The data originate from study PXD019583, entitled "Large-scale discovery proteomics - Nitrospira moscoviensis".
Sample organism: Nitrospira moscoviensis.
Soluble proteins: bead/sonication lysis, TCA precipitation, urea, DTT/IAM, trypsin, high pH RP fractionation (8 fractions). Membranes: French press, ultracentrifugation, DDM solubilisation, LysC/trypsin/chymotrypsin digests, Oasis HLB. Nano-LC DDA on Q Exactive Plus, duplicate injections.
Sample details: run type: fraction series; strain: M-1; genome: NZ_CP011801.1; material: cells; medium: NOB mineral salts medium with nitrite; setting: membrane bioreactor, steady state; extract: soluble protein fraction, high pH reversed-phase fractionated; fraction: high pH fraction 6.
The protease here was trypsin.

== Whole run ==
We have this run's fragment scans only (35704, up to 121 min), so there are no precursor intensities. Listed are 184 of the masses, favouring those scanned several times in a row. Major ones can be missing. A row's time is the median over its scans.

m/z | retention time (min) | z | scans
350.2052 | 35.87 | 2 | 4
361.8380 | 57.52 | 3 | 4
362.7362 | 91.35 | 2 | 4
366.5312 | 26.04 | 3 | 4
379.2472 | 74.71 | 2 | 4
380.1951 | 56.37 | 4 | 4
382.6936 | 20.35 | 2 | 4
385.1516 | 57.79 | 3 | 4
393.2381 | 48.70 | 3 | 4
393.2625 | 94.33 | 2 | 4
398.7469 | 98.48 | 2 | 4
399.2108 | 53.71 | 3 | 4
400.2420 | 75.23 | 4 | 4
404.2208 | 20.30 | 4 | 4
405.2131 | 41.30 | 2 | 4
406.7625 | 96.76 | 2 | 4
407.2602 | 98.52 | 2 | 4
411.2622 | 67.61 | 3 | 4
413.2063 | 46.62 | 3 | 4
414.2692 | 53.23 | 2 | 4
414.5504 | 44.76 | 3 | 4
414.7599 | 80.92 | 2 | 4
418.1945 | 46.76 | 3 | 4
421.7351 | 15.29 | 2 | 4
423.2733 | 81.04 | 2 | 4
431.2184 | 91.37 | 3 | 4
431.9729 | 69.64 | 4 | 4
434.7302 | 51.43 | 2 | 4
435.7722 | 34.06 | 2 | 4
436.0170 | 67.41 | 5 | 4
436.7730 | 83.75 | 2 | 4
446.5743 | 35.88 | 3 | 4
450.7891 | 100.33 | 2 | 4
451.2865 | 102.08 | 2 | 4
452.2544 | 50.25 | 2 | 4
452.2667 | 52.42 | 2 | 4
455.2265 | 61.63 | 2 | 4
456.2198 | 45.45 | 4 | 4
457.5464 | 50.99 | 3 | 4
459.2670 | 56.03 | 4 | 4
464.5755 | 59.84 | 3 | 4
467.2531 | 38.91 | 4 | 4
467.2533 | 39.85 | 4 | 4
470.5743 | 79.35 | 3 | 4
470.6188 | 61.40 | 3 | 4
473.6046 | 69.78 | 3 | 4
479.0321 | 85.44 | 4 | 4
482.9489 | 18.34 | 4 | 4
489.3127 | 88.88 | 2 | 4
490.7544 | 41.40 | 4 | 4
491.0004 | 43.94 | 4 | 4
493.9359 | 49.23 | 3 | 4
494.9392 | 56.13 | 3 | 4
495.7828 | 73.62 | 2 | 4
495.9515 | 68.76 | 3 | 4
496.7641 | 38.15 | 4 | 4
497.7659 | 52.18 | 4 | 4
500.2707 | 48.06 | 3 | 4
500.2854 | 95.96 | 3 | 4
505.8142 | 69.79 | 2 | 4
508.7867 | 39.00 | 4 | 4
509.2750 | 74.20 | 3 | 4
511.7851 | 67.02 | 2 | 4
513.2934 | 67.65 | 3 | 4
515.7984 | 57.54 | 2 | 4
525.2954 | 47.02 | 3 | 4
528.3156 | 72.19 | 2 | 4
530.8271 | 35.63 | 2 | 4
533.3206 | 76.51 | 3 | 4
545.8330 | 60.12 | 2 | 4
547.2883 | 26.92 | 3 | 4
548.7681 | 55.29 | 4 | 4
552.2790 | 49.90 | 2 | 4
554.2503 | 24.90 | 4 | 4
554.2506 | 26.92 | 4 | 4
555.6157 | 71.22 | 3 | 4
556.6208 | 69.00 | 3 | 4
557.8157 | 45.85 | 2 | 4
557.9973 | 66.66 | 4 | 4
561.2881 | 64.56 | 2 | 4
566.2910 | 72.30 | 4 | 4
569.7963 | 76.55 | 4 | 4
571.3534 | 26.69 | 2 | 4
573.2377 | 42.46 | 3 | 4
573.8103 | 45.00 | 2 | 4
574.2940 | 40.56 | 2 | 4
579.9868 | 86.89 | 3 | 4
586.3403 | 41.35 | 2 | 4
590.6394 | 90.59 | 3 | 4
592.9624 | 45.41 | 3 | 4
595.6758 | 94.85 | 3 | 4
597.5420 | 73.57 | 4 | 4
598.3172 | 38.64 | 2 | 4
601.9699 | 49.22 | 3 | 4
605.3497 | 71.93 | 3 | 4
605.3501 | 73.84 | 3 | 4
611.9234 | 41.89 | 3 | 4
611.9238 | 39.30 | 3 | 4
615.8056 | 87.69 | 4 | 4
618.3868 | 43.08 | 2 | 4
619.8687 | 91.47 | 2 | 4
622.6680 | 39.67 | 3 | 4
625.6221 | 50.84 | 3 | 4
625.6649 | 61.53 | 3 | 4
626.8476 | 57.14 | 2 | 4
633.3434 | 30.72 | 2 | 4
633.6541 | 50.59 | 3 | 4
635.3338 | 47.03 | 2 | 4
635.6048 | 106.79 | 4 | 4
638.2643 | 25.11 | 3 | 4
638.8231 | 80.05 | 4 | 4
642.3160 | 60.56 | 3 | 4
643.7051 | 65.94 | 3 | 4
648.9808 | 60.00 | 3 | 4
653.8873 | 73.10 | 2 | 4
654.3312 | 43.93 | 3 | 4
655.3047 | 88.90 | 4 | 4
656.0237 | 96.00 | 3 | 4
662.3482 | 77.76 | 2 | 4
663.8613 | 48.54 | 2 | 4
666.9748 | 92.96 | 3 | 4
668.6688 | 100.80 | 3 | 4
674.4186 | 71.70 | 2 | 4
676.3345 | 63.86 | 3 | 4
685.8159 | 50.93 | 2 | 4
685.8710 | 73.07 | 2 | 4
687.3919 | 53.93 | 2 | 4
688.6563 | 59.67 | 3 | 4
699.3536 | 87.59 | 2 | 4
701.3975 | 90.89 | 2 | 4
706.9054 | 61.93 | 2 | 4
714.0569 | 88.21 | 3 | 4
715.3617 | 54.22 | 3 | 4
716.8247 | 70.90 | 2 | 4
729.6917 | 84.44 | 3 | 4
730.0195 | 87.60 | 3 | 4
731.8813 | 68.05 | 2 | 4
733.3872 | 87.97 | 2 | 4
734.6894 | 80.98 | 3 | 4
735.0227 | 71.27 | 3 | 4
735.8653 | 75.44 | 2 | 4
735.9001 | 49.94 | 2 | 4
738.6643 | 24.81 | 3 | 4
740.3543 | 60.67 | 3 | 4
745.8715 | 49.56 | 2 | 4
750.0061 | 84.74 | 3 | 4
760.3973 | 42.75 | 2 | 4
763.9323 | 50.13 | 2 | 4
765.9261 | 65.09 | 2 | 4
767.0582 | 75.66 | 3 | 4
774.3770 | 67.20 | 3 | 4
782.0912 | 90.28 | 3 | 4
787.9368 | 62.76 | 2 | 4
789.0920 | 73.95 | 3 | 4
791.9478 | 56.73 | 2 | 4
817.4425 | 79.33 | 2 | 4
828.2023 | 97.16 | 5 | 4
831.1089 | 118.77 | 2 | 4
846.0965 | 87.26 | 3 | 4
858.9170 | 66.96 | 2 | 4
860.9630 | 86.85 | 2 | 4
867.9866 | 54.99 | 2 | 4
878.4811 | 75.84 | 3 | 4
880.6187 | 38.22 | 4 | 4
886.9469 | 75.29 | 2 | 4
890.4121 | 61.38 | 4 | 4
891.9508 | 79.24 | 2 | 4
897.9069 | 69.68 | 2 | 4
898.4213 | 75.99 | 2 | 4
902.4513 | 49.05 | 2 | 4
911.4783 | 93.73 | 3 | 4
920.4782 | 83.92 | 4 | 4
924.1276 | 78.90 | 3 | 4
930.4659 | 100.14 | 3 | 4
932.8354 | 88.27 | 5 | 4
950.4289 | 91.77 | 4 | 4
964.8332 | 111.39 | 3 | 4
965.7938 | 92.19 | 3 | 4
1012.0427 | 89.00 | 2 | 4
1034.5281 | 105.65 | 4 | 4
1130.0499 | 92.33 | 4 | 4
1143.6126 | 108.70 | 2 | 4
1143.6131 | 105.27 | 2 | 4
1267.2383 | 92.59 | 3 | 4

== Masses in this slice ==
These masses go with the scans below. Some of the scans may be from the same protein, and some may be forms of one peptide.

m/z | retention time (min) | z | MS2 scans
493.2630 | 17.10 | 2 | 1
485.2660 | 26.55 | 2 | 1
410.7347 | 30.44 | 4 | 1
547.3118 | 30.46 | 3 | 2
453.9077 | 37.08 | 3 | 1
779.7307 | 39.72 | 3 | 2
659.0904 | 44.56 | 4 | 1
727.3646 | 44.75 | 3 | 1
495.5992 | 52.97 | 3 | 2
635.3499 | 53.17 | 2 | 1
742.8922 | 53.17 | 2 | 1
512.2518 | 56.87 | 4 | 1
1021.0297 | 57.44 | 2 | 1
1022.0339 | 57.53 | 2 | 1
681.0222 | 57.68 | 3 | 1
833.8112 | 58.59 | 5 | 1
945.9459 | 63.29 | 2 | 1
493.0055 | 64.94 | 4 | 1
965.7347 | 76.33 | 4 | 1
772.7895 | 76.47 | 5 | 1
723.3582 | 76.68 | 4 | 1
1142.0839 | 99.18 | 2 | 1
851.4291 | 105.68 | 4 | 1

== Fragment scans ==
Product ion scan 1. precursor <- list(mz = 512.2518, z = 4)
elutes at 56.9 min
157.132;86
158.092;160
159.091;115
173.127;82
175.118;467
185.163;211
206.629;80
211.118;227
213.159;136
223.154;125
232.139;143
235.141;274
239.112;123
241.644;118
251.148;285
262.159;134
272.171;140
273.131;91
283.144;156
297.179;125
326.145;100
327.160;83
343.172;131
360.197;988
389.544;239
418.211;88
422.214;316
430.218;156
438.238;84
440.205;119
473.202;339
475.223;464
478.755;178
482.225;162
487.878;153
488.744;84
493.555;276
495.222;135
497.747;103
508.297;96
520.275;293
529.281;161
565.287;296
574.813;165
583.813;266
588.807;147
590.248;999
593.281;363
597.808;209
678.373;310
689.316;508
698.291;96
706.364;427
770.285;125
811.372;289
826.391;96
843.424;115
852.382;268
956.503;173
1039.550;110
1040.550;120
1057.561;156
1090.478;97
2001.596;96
Matched peaks:
y1-NH3	158.09
Imm-W	159.09
y1	175.12
int(TH-CO)	211.12
int(LH-CO)	223.15
y2	232.14
int(TH)	239.11
int(LH)	251.15
y3-NH3	343.17
y3	360.20
b6++	422.21
b3	430.22
y4	475.22
b7++	478.76
y8++	495.22
b8-H2O++	520.28
b8++	529.28
a4	565.29
b9-H2O++	588.81
y5	590.25
b4	593.28
b9++	597.81
y6	689.32
b5	706.36
b6-NH3	826.39
b6	843.42
y7	852.38
b7	956.50
b8-H2O	1039.55
b8-H2O isotope	1040.55
b8	1057.56
y9	1090.48
Shortlist:
  RSWYLHLTHYVDDQGR [99%]
From: 2-aminoethylphosphonate--pyruvate transaminase (phnW, A0A0K2G858)

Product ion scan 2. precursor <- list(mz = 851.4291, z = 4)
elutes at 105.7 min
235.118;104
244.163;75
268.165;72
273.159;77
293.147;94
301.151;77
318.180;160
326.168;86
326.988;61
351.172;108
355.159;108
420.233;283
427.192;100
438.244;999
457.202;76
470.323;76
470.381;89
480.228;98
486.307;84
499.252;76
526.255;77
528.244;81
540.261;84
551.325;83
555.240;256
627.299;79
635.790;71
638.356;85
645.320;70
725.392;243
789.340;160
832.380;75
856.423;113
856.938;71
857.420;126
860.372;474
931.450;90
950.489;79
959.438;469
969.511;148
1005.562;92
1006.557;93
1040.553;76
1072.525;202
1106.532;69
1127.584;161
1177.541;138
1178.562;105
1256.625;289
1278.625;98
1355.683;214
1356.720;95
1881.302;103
Matched peaks:
int(GTAA)	301.15
b3	318.18
int(PGAE)	355.16
y4-H2O	420.23
y4	438.24
y5	551.33
int(PGAEAE)	555.24
y6	638.36
y7	725.39
y8	856.42
y9	969.51
y10	1040.55
y11	1127.58
b12	1177.54
y12	1256.63
y13	1355.68
Shortlist:
  AFVPGAEAEYAAVLITGSGTAAVESALMSSIPHGK [90%]
From: 2-aminoethylphosphonate--pyruvate transaminase (phnW, A0A0K2G858)

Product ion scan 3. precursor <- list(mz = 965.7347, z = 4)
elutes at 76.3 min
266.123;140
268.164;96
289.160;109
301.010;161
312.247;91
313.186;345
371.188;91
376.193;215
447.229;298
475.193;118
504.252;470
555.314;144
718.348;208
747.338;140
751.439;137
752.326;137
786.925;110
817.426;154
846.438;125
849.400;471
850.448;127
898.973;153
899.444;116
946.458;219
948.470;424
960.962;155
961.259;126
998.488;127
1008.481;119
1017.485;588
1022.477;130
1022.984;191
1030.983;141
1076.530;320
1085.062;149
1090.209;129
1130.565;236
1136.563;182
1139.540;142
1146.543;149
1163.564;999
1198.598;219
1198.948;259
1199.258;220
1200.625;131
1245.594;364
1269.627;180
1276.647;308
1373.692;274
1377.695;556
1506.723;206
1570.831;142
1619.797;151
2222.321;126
Matched peaks:
b2	266.12
y2	289.16
b4-NH3	475.19
y4	504.25
y6	718.35
y7	817.43
y16++	898.97
y8	946.46
precursor-NH3++++	960.96
y9	1017.49
b19-H2O++	1022.48
b19-NH3++	1022.98
y20++	1085.06
y10	1130.57
b21-NH3++	1136.56
y11	1245.59
y12	1373.69
y25-H2O++	1377.70
b29++	1570.83
Shortlist:
  QHPEVHGVAMVHHETTTGLLNPVKDIAEVVDSQNR with an M+2 precursor [90%]
From: 2-aminoethylphosphonate--pyruvate transaminase (phnW, A0A0K2G858)

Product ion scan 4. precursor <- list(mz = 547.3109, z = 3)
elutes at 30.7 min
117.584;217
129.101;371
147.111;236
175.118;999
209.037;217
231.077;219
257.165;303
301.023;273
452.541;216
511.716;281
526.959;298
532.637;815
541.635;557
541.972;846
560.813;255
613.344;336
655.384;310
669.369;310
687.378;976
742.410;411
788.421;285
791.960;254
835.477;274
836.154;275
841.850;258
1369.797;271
Matched peaks:
y1	175.12
b4++	257.17
precursor-NH3+++	541.64
precursor-NH3+++ isotope	541.97
y6	687.38
y13++	742.41
y7	788.42
b7-NH3	835.48
Shortlist:
  RLSRPLETPSSLQR [90%]
From: Response regulatory domain-containing protein (NITMOv2_4039, A0A0K2GHJ5)

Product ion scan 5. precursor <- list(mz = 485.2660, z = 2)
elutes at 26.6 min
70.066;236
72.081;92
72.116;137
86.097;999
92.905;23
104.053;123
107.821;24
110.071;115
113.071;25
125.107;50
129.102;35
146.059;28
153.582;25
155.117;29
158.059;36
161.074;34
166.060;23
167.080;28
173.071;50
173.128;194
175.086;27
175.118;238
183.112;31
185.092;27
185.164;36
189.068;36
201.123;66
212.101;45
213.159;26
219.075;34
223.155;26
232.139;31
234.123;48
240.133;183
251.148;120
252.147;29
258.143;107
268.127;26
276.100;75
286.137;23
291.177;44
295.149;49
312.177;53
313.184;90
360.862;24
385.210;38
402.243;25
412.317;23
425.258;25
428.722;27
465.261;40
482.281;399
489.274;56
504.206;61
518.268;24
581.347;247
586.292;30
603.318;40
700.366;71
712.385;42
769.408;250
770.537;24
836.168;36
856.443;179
Matched peaks:
Imm-V	72.08
Imm-L/I	86.10
Imm-M	104.05
Imm-H	110.07
int(GM-CO)	161.07
a2	173.13
y1	175.12
b2-H2O	183.11
int(GM)	189.07
b2	201.12
int(LH-CO)	223.16
b3-H2O	240.13
int(LH)	251.15
b3	258.14
int(SGM)	276.10
y5++	291.18
y2-NH3	295.15
y2	312.18
y7++	385.21
y3	425.26
y8++	428.72
y4-NH3	465.26
y4	482.28
y5	581.35
y6	712.39
y7	769.41
y8	856.44
Shortlist:
  LSGMVGLHR [99%]
From: 2-aminoethylphosphonate--pyruvate transaminase (phnW, A0A0K2G858)

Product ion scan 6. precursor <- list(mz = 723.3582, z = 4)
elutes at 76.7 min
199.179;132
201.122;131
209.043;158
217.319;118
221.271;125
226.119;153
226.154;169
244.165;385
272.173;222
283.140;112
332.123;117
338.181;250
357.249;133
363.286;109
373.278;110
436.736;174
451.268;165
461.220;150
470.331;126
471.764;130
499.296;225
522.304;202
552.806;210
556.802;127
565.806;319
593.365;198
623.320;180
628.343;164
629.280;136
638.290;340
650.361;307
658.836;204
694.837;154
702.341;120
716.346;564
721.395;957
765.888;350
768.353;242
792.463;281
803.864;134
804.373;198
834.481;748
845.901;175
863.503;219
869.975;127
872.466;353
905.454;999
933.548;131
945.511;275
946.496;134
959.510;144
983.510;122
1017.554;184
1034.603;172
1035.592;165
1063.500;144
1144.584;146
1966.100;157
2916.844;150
Matched peaks:
y3	373.28
y5	593.37
b11-H2O++	629.28
b11++	638.29
b12++	694.84
b13++	768.35
y8	792.46
b14++	803.86
b14++ isotope	804.37
y9	863.50
b9	1063.50
Shortlist:
  VIVHTSHC[Carbamidomethyl]EPDIM[Oxidation]AAAFEAGAAGYLIK with an M+3 precursor [90%]
From: Response regulatory domain-containing protein (NITMOv2_4039, A0A0K2GHJ5)

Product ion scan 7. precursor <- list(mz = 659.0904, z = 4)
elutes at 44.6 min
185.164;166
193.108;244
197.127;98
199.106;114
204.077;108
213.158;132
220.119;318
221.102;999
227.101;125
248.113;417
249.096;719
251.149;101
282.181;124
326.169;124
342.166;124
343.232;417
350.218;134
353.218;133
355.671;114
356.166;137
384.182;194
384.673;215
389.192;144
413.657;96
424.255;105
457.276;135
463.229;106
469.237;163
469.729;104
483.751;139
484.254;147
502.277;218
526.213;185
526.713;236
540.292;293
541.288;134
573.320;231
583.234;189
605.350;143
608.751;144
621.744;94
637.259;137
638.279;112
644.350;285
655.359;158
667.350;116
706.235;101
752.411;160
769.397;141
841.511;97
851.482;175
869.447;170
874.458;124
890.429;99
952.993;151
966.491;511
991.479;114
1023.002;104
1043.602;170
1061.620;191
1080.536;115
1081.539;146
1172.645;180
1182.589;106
Matched peaks:
b2-H2O	248.11
b2-NH3	249.10
int(PEV)	326.17
y3	343.23
b6-H2O++	355.67
b6-NH3++	356.17
b7-H2O++	384.18
b7-NH3++	384.67
int(LNPV)	424.26
y4	457.28
int(HPEV)	463.23
b9-H2O++	469.24
b9-NH3++	469.73
y12++	655.36
y8	841.51
y16++	874.46
y10	1043.60
y11	1172.65
Shortlist:
  QHPEVHGVAMVHHETTTGLLNPVK with an M+2 precursor [90%]
From: 2-aminoethylphosphonate--pyruvate transaminase (phnW, A0A0K2G858)

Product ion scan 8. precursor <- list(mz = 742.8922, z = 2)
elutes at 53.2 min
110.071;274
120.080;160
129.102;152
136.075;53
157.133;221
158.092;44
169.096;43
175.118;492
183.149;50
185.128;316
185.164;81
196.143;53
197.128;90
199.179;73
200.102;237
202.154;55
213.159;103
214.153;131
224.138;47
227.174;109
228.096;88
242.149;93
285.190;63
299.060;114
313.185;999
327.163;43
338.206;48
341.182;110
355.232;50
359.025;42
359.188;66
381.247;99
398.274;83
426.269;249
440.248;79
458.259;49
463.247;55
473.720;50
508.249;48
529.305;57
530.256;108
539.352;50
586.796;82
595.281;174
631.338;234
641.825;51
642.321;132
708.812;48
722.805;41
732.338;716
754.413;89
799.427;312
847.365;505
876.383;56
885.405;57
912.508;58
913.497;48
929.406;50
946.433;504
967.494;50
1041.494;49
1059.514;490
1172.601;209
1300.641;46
Matched peaks:
Imm-H	110.07
Imm-F	120.08
a2	157.13
y1-NH3	158.09
y1	175.12
b2	185.13
int(LV-CO)	185.16
int(IL-CO)	199.18
int(AQ)	200.10
int(LV)	213.16
int(QI-CO)	214.15
int(IL)	227.17
int(QI)	242.15
a3	285.19
b3	313.19
int(QIL)	355.23
a4	398.27
b4	426.27
y8++	473.72
y4	508.25
b5	539.35
y5	595.28
y11-H2O++	641.83
y11-NH3++	642.32
y6	732.34
y7	847.37
y8-NH3	929.41
y8	946.43
y9	1059.51
y10	1172.60
Shortlist:
  LAQILVDHSFADR [99%]
From: Acetylornithine aminotransferase (argD, A0A0K2G7C3)
Apparently also in the isolation window: ASSIVILPAPAGTSAK, charge 2, m/z 741.93; its peaks: b4 359.19, b5 458.26, y5 463.25, y7 631.34, y9 799.43, y10 912.51

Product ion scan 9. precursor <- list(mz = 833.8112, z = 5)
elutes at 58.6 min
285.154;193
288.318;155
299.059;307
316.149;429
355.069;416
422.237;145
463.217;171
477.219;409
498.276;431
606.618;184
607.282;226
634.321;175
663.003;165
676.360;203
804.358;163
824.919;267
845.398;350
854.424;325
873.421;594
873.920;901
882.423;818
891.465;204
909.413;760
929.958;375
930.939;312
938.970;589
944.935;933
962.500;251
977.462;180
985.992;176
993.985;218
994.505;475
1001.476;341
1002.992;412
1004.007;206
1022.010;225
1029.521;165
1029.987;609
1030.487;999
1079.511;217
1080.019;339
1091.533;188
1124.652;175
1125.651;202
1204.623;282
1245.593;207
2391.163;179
Matched peaks:
int(GVQ)	285.15
b5-H2O	477.22
y8++	498.28
b19+++	606.62
b17++	845.40
y15-H2O++	873.42
y15-NH3++	873.92
y15++	882.42
b19++	909.41
y16-H2O++	929.96
y16++	938.97
b20++	944.94
b10	977.46
y17-H2O++	993.99
y17-NH3++	994.51
b21++	1001.48
y17++	1002.99
b22++	1029.99
b22++ isotope	1030.49
b23++	1079.51
b23++ isotope	1080.02
y31+++	1091.53
b37+++	1245.59
Shortlist:
  DGGKHPSPNSGRPEAAMAGALGVQLGGVNYYDGRPQERPR with an M+3 precursor [90%]
From: Cobalamin biosynthesis protein CobD (cobD, A0A0K2GBL2)

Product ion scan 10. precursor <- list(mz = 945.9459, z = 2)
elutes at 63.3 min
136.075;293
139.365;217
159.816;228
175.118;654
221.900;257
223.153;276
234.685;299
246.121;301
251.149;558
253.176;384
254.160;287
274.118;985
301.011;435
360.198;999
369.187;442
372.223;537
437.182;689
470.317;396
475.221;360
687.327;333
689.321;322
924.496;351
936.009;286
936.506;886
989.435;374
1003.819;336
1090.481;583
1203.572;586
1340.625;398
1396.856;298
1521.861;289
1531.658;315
Matched peaks:
Imm-Y	136.08
y1	175.12
int(LH-CO)	223.15
a2	246.12
int(LH)	251.15
b2	274.12
y3	360.20
b3	437.18
y4	475.22
b5	687.33
y6	689.32
y8	989.44
y9	1090.48
y10	1203.57
y11	1340.63
Shortlist:
  SWYLHLTHYVDDQGR with an M+1 precursor [99%]
From: 2-aminoethylphosphonate--pyruvate transaminase (phnW, A0A0K2G858)

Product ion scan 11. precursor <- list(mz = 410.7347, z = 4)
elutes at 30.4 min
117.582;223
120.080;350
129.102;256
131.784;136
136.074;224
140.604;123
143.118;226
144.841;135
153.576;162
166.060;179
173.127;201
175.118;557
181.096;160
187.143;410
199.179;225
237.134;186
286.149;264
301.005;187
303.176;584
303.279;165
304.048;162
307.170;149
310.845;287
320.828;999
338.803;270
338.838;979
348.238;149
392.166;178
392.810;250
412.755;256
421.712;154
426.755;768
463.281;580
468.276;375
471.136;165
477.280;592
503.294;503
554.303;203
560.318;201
Matched peaks:
y1	175.12
y2-NH3	286.15
y2	303.18
b7++	426.76
b8-H2O++	468.28
b8++	477.28
y4	503.29
b10-H2O++	560.32
Shortlist:
  RLSRPLETPSSLQR [90%]
From: Response regulatory domain-containing protein (NITMOv2_4039, A0A0K2GHJ5)

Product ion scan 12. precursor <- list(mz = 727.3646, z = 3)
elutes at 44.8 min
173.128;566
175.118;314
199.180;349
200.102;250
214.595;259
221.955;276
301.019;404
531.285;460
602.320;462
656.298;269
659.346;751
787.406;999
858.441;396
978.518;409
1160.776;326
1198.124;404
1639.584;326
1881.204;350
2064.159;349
Matched peaks:
a2	173.13
y1	175.12
int(QA)	200.10
y5	531.29
y6	602.32
y7	659.35
y9	787.41
y10	858.44
b9	978.52
Shortlist:
  TVVGHVWQAQESAGAGATAPSR [90%]
From: Response regulatory domain-containing protein (NITMOv2_4039, A0A0K2GHJ5)

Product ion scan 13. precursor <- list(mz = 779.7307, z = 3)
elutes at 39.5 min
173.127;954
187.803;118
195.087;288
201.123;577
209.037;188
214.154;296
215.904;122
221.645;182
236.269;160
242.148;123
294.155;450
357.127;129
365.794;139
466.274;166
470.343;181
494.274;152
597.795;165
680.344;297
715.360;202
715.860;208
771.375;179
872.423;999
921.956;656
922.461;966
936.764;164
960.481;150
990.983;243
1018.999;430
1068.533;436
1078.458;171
Matched peaks:
a2	173.13
int(GH)	195.09
b2	201.12
int(VGH)	294.16
a5	466.27
b5	494.27
y15++	715.36
y15++ isotope	715.86
y17++	872.42
y18++	921.96
y18++ isotope	922.46
y20++	1019.00
y21++	1068.53
Shortlist:
  TVVGHVWQAQESAGAGATAPSRR with an M+1 precursor [60%]
From: Response regulatory domain-containing protein (NITMOv2_4039, A0A0K2GHJ5), if the peptide is right

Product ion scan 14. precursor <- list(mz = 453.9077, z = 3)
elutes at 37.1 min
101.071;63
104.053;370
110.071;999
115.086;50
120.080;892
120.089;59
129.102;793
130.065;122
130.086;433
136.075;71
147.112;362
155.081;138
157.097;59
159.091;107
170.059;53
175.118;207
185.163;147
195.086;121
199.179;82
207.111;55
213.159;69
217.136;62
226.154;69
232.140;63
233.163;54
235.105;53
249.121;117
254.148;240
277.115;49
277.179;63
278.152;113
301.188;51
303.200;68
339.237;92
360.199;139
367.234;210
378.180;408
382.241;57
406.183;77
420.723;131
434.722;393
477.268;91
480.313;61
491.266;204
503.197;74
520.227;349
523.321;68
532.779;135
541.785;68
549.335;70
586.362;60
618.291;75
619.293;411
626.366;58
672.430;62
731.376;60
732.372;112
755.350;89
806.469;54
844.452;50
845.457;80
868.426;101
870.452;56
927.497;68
Matched peaks:
Imm-M	104.05
Imm-H	110.07
Imm-F	120.08
y1-H2O	129.10
y1-NH3	130.09
y1	147.11
b2	195.09
int(FE-CO)	249.12
int(FE)	277.12
y2	278.15
b7++	378.18
b8++	434.72
b9++	491.27
b10-H2O++	532.78
b10++	541.79
b7	755.35
Shortlist:
  HGAGRFEIITMK [99%]
From: Acetylornithine aminotransferase (argD, A0A0K2G7C3)
Apparently also in the isolation window: MKPGVLIVNC[Carbamidomethyl]AR, charge 3, m/z 453.25; its peaks: y1 175.12, y3 406.18, y4 520.23, y5 619.29, b6 626.37, y7 845.46

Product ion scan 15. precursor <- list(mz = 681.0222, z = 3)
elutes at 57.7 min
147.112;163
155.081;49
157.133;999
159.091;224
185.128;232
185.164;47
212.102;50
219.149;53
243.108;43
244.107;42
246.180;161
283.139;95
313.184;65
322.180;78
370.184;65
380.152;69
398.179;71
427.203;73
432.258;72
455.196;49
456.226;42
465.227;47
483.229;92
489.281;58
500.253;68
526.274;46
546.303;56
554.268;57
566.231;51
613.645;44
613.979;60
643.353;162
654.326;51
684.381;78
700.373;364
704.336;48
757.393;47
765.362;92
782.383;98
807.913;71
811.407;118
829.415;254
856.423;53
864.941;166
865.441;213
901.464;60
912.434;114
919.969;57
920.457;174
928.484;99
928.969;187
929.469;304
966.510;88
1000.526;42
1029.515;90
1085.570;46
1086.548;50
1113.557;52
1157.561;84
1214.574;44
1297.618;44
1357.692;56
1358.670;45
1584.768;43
Matched peaks:
y1	147.11
int(PG)	155.08
a2	157.13
Imm-W	159.09
b2	185.13
int(GPG)	212.10
int(QN)	243.11
int(GW)	244.11
y2	246.18
int(PGQ)	283.14
b3	313.18
y6++	322.18
int(PGGW)	398.18
y3	432.26
y4	489.28
int(QNTR)	500.25
y5	546.30
y6	643.35
b6	684.38
y7	700.37
y14++	757.39
y15++	807.91
y8-H2O	811.41
y8	829.42
y16-NH3++	856.42
y16++	864.94
y16++ isotope	865.44
y17-H2O++	919.97
y17-NH3++	920.46
y9	928.48
y17++	928.97
y17++ isotope	929.47
b9	966.51
y13	1357.69
Shortlist:
  AIQNTRPGQFVEGPGGWVK [99%]
From: DUF1318 domain-containing protein (NITMOv2_1007, A0A0K2G9B1)

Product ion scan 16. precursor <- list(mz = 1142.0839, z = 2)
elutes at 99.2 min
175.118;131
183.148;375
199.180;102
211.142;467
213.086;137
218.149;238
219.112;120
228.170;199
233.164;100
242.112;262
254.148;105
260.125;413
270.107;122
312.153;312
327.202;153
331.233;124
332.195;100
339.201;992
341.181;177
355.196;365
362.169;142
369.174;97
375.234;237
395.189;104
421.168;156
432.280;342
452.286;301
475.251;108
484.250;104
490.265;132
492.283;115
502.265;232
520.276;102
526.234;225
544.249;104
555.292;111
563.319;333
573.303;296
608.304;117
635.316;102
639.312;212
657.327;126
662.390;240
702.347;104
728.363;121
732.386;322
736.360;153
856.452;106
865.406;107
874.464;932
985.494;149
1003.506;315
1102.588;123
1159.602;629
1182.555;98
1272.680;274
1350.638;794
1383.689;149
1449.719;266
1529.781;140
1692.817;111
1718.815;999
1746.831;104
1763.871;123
Matched peaks:
int(PD)	213.09
y2	218.15
int(FA)	219.11
b3-H2O	242.11
b3	260.13
int(PDV)	312.15
y3	331.23
int(LFA)	332.20
b4-H2O	355.20
int(YEQ)	421.17
y4	432.28
a5	492.28
b5-H2O	502.27
b5	520.28
y5	563.32
b6-H2O	573.30
int(PDVMTL)	657.33
y6	662.39
b7-H2O	736.36
y8-H2O	856.45
b8-H2O	865.41
y8	874.46
y9-H2O	985.49
y9	1003.51
y10	1102.59
y11	1159.60
y12	1272.68
y14	1529.78
y16-NH3	1746.83
y16	1763.87
Shortlist:
  TGTLFAYEQLGVEPDVMTLAK [90%]
From: Acetylornithine aminotransferase (argD, A0A0K2G7C3)

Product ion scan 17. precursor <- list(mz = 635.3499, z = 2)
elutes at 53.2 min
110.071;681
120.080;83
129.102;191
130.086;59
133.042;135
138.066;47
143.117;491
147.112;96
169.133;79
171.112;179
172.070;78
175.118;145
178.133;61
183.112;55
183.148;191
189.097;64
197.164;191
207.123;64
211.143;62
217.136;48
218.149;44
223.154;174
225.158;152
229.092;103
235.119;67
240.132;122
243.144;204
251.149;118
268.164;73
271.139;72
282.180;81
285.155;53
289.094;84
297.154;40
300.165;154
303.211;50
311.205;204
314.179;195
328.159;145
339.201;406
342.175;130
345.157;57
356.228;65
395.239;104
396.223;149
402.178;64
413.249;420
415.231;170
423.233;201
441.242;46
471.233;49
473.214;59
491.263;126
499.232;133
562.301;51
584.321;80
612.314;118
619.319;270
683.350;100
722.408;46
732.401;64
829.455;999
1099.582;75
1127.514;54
Matched peaks:
y1-H2O	129.10
y1-NH3	130.09
Imm-C(cam)	133.04
a2	143.12
y1	147.11
b2	171.11
int(GGG)	172.07
y2	218.15
int(PIG)	268.16
int(GGGV)	271.14
b4	285.16
int(GAC[Carbamidomethyl])	289.09
a5	314.18
int(PIGA)	339.20
b5	342.18
int(AC[Carbamidomethyl]L)	345.16
int(IGAC[Carbamidomethyl])	402.18
a6	413.25
y8++	415.23
b6-H2O	423.23
b6	441.24
y4	491.26
int(PIGAC[Carbamidomethyl])	499.23
y5	562.30
int(PIGAC[Carbamidomethyl]L)	612.31
y6	619.32
y7	732.40
y8	829.46
y12	1099.58
Shortlist:
  GLGGGVPIGAC[Carbamidomethyl]LAK [99%]
From: Acetylornithine aminotransferase (argD, A0A0K2G7C3)

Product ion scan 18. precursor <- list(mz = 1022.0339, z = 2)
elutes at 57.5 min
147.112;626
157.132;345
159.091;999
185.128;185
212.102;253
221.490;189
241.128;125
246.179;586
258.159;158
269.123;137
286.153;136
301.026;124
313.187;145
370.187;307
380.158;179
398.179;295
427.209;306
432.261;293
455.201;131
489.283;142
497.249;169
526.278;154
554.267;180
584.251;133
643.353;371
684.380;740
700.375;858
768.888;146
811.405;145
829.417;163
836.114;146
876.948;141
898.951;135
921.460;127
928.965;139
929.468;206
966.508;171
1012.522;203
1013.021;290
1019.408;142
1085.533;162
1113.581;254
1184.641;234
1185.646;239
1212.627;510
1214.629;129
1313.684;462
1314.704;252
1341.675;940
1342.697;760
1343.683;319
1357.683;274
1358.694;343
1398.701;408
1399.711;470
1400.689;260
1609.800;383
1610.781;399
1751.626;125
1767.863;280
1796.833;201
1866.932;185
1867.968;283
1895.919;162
Matched peaks:
y1	147.11
a2	157.13
Imm-W	159.09
b2	185.13
int(GPG)	212.10
y2	246.18
int(WV-CO)	258.16
int(GPGG)	269.12
int(WV)	286.15
b3	313.19
int(PGGW)	398.18
y3	432.26
y4	489.28
int(PGGWV)	497.25
y6	643.35
b6	684.38
y7	700.38
y8-H2O	811.41
y8	829.42
y17++	928.97
y17++ isotope	929.47
b9	966.51
precursor-NH3++	1012.52
precursor-NH3++ isotope	1013.02
b10	1113.58
a11	1184.64
a11 isotope	1185.65
b11	1212.63
a12	1313.68
b12	1341.68
y13	1357.68
y13 isotope	1358.69
b13	1398.70
b13 isotope	1399.71
b16	1609.80
Shortlist:
  AIQNTRPGQFVEGPGGWVK with an M+2 precursor [99%]
From: DUF1318 domain-containing protein (NITMOv2_1007, A0A0K2G9B1)

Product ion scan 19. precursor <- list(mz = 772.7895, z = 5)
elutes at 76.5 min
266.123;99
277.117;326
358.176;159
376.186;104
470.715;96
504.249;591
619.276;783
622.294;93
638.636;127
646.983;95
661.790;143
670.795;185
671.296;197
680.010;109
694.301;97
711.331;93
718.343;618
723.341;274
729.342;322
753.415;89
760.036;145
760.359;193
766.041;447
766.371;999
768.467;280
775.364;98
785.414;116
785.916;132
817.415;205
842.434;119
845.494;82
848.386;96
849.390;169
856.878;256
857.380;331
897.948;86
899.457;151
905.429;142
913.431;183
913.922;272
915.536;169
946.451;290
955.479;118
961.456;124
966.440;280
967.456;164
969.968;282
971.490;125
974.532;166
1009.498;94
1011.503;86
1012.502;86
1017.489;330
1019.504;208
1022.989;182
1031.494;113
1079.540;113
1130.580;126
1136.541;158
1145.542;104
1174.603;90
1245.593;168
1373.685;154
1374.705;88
Matched peaks:
b2	266.12
y4	504.25
y5	619.28
y6	718.34
y14++	785.41
y14++ isotope	785.92
y7	817.42
y15++	842.43
y8	946.45
b9	955.48
b18-NH3++	966.44
b27+++	971.49
y9	1017.49
b19-NH3++	1022.99
b19++	1031.49
b20-NH3++	1079.54
y10	1130.58
b21-NH3++	1136.54
y11	1245.59
y12	1373.69
Shortlist:
  QHPEVHGVAMVHHETTTGLLNPVKDIAEVVDSQNR with an M+2 precursor [80%]
  QHPEVHGVAMVHHETTTGLLN[Deamidated]PVKDIAEVVDSQNR with an M+1 precursor [10%]
Either deamidation, or the instrument picked a heavier isotope.
From: 2-aminoethylphosphonate--pyruvate transaminase (phnW, A0A0K2G858)

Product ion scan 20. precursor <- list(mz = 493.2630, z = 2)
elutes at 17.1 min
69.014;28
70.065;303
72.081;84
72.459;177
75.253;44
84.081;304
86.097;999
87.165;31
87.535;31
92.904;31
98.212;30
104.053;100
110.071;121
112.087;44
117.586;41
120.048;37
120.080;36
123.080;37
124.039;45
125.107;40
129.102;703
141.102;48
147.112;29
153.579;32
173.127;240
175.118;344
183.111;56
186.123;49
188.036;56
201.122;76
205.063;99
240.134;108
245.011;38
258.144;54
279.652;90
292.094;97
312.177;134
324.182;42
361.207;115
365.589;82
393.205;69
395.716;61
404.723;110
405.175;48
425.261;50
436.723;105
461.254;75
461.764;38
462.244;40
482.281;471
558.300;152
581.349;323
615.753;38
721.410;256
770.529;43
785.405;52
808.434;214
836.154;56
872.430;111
Against scan 5, this peptide measures about 15.99 Da heavier. The peaks in common include that scan's b2, b3, y1, y2, y3, y4 and y5. Moved by the same mass, divided by the ion's charge: scan 5's y7 to 785.41, y7++ to 393.21, y8 to 872.43, y8++ to 436.72.
Matched peaks:
Imm-V	72.08
Imm-L/I	86.10
Imm-M	104.05
Imm-H	110.07
Imm-R-NH3	112.09
a2	173.13
y1	175.12
b2-H2O	183.11
b2	201.12
int(GM[Oxidation])	205.06
b3-H2O	240.13
b3	258.14
int(SGM[Oxidation])	292.09
y2	312.18
y7-CH4SO++	361.21
y7++	393.21
y8-CH4SO++	404.72
b4	405.18
y3	425.26
y8++	436.72
y4	482.28
y5	581.35
y7-CH4SO	721.41
y7	785.41
y8-CH4SO	808.43
y8	872.43
Shortlist:
  LSGM[Oxidation]VGLHR [99%]
From: 2-aminoethylphosphonate--pyruvate transaminase (phnW, A0A0K2G858)

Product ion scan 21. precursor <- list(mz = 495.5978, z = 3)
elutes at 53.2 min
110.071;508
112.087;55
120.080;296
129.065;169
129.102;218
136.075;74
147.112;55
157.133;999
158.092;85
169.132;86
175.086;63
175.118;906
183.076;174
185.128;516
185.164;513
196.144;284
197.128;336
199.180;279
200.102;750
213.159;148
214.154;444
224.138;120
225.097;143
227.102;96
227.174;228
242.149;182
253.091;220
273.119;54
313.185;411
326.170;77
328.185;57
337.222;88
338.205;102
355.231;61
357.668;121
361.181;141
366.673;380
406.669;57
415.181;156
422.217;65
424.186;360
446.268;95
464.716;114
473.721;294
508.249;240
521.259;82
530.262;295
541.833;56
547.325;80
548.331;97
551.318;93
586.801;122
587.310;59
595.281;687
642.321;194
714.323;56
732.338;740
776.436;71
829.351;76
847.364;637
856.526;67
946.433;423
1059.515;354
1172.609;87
The same neutral mass as scan 8, at another charge and at about the same time. Recurring here: scan 8's y4, y5, y6, y7, y8, y8++, y9 and y10.
Matched peaks:
Imm-H	110.07
Imm-R-NH3	112.09
Imm-F	120.08
a2	157.13
y1-NH3	158.09
y1	175.12
b2	185.13
int(LV-CO)	185.16
int(IL-CO)	199.18
int(AQ)	200.10
int(LV)	213.16
int(QI-CO)	214.15
int(HS)	225.10
int(IL)	227.17
int(QI)	242.15
int(DH)	253.09
y2-NH3	273.12
b3	313.19
int(LVD)	328.19
int(QIL)	355.23
y6-H2O++	357.67
y3	361.18
y6++	366.67
y7-H2O++	415.18
y7++	424.19
y8-H2O++	464.72
y8++	473.72
y4	508.25
y9-H2O++	521.26
y9++	530.26
y10++	586.80
y5	595.28
y11-NH3++	642.32
y6-H2O	714.32
y6	732.34
y7-H2O	829.35
y7	847.36
y8	946.43
y9	1059.52
y10	1172.61
Shortlist:
  LAQILVDHSFADR [99%]
From: Acetylornithine aminotransferase (argD, A0A0K2G7C3)

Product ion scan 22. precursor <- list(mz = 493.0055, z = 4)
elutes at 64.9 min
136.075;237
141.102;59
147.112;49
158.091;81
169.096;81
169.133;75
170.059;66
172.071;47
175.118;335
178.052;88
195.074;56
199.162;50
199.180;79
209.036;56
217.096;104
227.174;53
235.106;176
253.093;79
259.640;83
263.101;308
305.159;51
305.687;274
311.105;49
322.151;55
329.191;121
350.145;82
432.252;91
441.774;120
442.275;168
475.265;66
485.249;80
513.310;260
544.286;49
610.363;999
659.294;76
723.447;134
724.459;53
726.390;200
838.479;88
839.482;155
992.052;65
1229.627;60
Matched peaks:
Imm-Y	136.08
a2	141.10
y1-NH3	158.09
b2	169.10
y1	175.12
y2-NH3	305.16
int(PDH)	350.15
y3	485.25
y6	726.39
y7	839.48
Shortlist:
  APDHPVVNYHLGLAYFR [90%]
From: Uncharacterized protein (NITMOv2_4765, A0A0K2GJV5)
Apparently also in the isolation window: FDLPAIGPR, charge 2, m/z 493.27; its peaks: b2 263.10, y3 329.19, y4 442.28, y5 513.31, y6 610.36, y7 723.45, y8 838.48

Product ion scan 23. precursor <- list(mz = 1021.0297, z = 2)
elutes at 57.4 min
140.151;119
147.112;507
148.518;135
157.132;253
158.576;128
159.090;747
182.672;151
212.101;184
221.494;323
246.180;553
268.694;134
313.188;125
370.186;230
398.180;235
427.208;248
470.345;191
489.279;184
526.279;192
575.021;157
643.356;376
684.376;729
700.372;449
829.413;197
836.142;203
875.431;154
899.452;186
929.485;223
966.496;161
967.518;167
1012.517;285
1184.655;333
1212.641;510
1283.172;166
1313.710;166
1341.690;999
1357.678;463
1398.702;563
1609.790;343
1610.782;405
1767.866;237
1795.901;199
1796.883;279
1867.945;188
The same neutral mass as scan 15, at another charge and at about the same time. Recurring here: scan 15's b9, y1, y2, y4, y6, y7, y8 and y13.
Matched peaks:
y1	147.11
a2	157.13
Imm-W	159.09
int(GPG)	212.10
y2	246.18
b3	313.19
int(PGGW)	398.18
y4	489.28
y6	643.36
b6	684.38
y7	700.37
y8	829.41
b9	966.50
precursor-NH3++	1012.52
b11	1212.64
b12	1341.69
y13	1357.68
b13	1398.70
b16	1609.79
b16 isotope	1610.78
b17	1795.90
Shortlist:
  AIQNTRPGQFVEGPGGWVK [99%]
From: DUF1318 domain-containing protein (NITMOv2_1007, A0A0K2G9B1)

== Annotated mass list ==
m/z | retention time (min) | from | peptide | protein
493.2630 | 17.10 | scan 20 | LSGM[Oxidation]VGLHR | phnW
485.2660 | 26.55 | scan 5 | LSGMVGLHR | phnW
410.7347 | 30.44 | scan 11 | RLSRPLETPSSLQR | Response regulatory domain-containing protein (A0A0K2GHJ5)
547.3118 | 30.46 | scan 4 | RLSRPLETPSSLQR | Response regulatory domain-containing protein (A0A0K2GHJ5)
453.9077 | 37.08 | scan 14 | HGAGRFEIITMK | argD
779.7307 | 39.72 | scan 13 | TVVGHVWQAQESAGAGATAPSRR with an M+1 precursor (uncertain) | Response regulatory domain-containing protein (A0A0K2GHJ5), if the peptide is right
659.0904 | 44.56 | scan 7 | QHPEVHGVAMVHHETTTGLLNPVK with an M+2 precursor | phnW
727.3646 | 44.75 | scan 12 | TVVGHVWQAQESAGAGATAPSR | Response regulatory domain-containing protein (A0A0K2GHJ5)
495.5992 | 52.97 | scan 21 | LAQILVDHSFADR | argD
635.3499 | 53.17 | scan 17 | GLGGGVPIGAC[Carbamidomethyl]LAK | argD
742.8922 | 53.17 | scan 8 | LAQILVDHSFADR | argD
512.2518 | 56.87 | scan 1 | RSWYLHLTHYVDDQGR | phnW
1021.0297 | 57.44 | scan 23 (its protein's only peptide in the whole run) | AIQNTRPGQFVEGPGGWVK | DUF1318 domain-containing protein (A0A0K2G9B1) (rests on one peptide)
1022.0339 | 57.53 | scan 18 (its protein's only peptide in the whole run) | AIQNTRPGQFVEGPGGWVK with an M+2 precursor | DUF1318 domain-containing protein (A0A0K2G9B1) (rests on one peptide)
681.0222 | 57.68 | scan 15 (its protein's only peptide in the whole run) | AIQNTRPGQFVEGPGGWVK | DUF1318 domain-containing protein (A0A0K2G9B1) (rests on one peptide)
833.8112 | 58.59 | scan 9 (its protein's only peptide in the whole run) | DGGKHPSPNSGRPEAAMAGALGVQLGGVNYYDGRPQERPR with an M+3 precursor | cobD (rests on one peptide)
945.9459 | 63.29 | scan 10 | SWYLHLTHYVDDQGR with an M+1 precursor | phnW
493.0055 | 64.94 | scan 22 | APDHPVVNYHLGLAYFR | Uncharacterized protein (A0A0K2GJV5)
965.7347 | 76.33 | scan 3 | QHPEVHGVAMVHHETTTGLLNPVKDIAEVVDSQNR with an M+2 precursor | phnW
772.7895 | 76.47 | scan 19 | QHPEVHGVAMVHHETTTGLLNPVKDIAEVVDSQNR with an M+2 precursor (uncertain) | phnW
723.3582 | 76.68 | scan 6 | VIVHTSHC[Carbamidomethyl]EPDIM[Oxidation]AAAFEAGAAGYLIK with an M+3 precursor | Response regulatory domain-containing protein (A0A0K2GHJ5)
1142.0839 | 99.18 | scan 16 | TGTLFAYEQLGVEPDVMTLAK | argD
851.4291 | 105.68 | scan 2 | AFVPGAEAEYAAVLITGSGTAAVESALMSSIPHGK | phnW

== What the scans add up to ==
- Scans 1, 2, 3, 5, 7, 10, 19 and 20: 6 peptides of 2-aminoethylphosphonate--pyruvate transaminase (phnW, A0A0K2G858). These scans cover residues 45-79, 93-101, 126-160 and 218-233 of its 360 residues.
- Scans 4, 6, 11 and 12: 3 peptides of Response regulatory domain-containing protein (NITMOv2_4039, A0A0K2GHJ5). These scans cover residues 78-104 and 116-151 of its 152 residues. Scan 13 may belong here too.
- Scans 8, 14, 16, 17 and 21: 4 peptides of Acetylornithine aminotransferase (argD, A0A0K2G7C3). These scans cover residues 86-98, 124-135 and 232-266 of its 405 residues.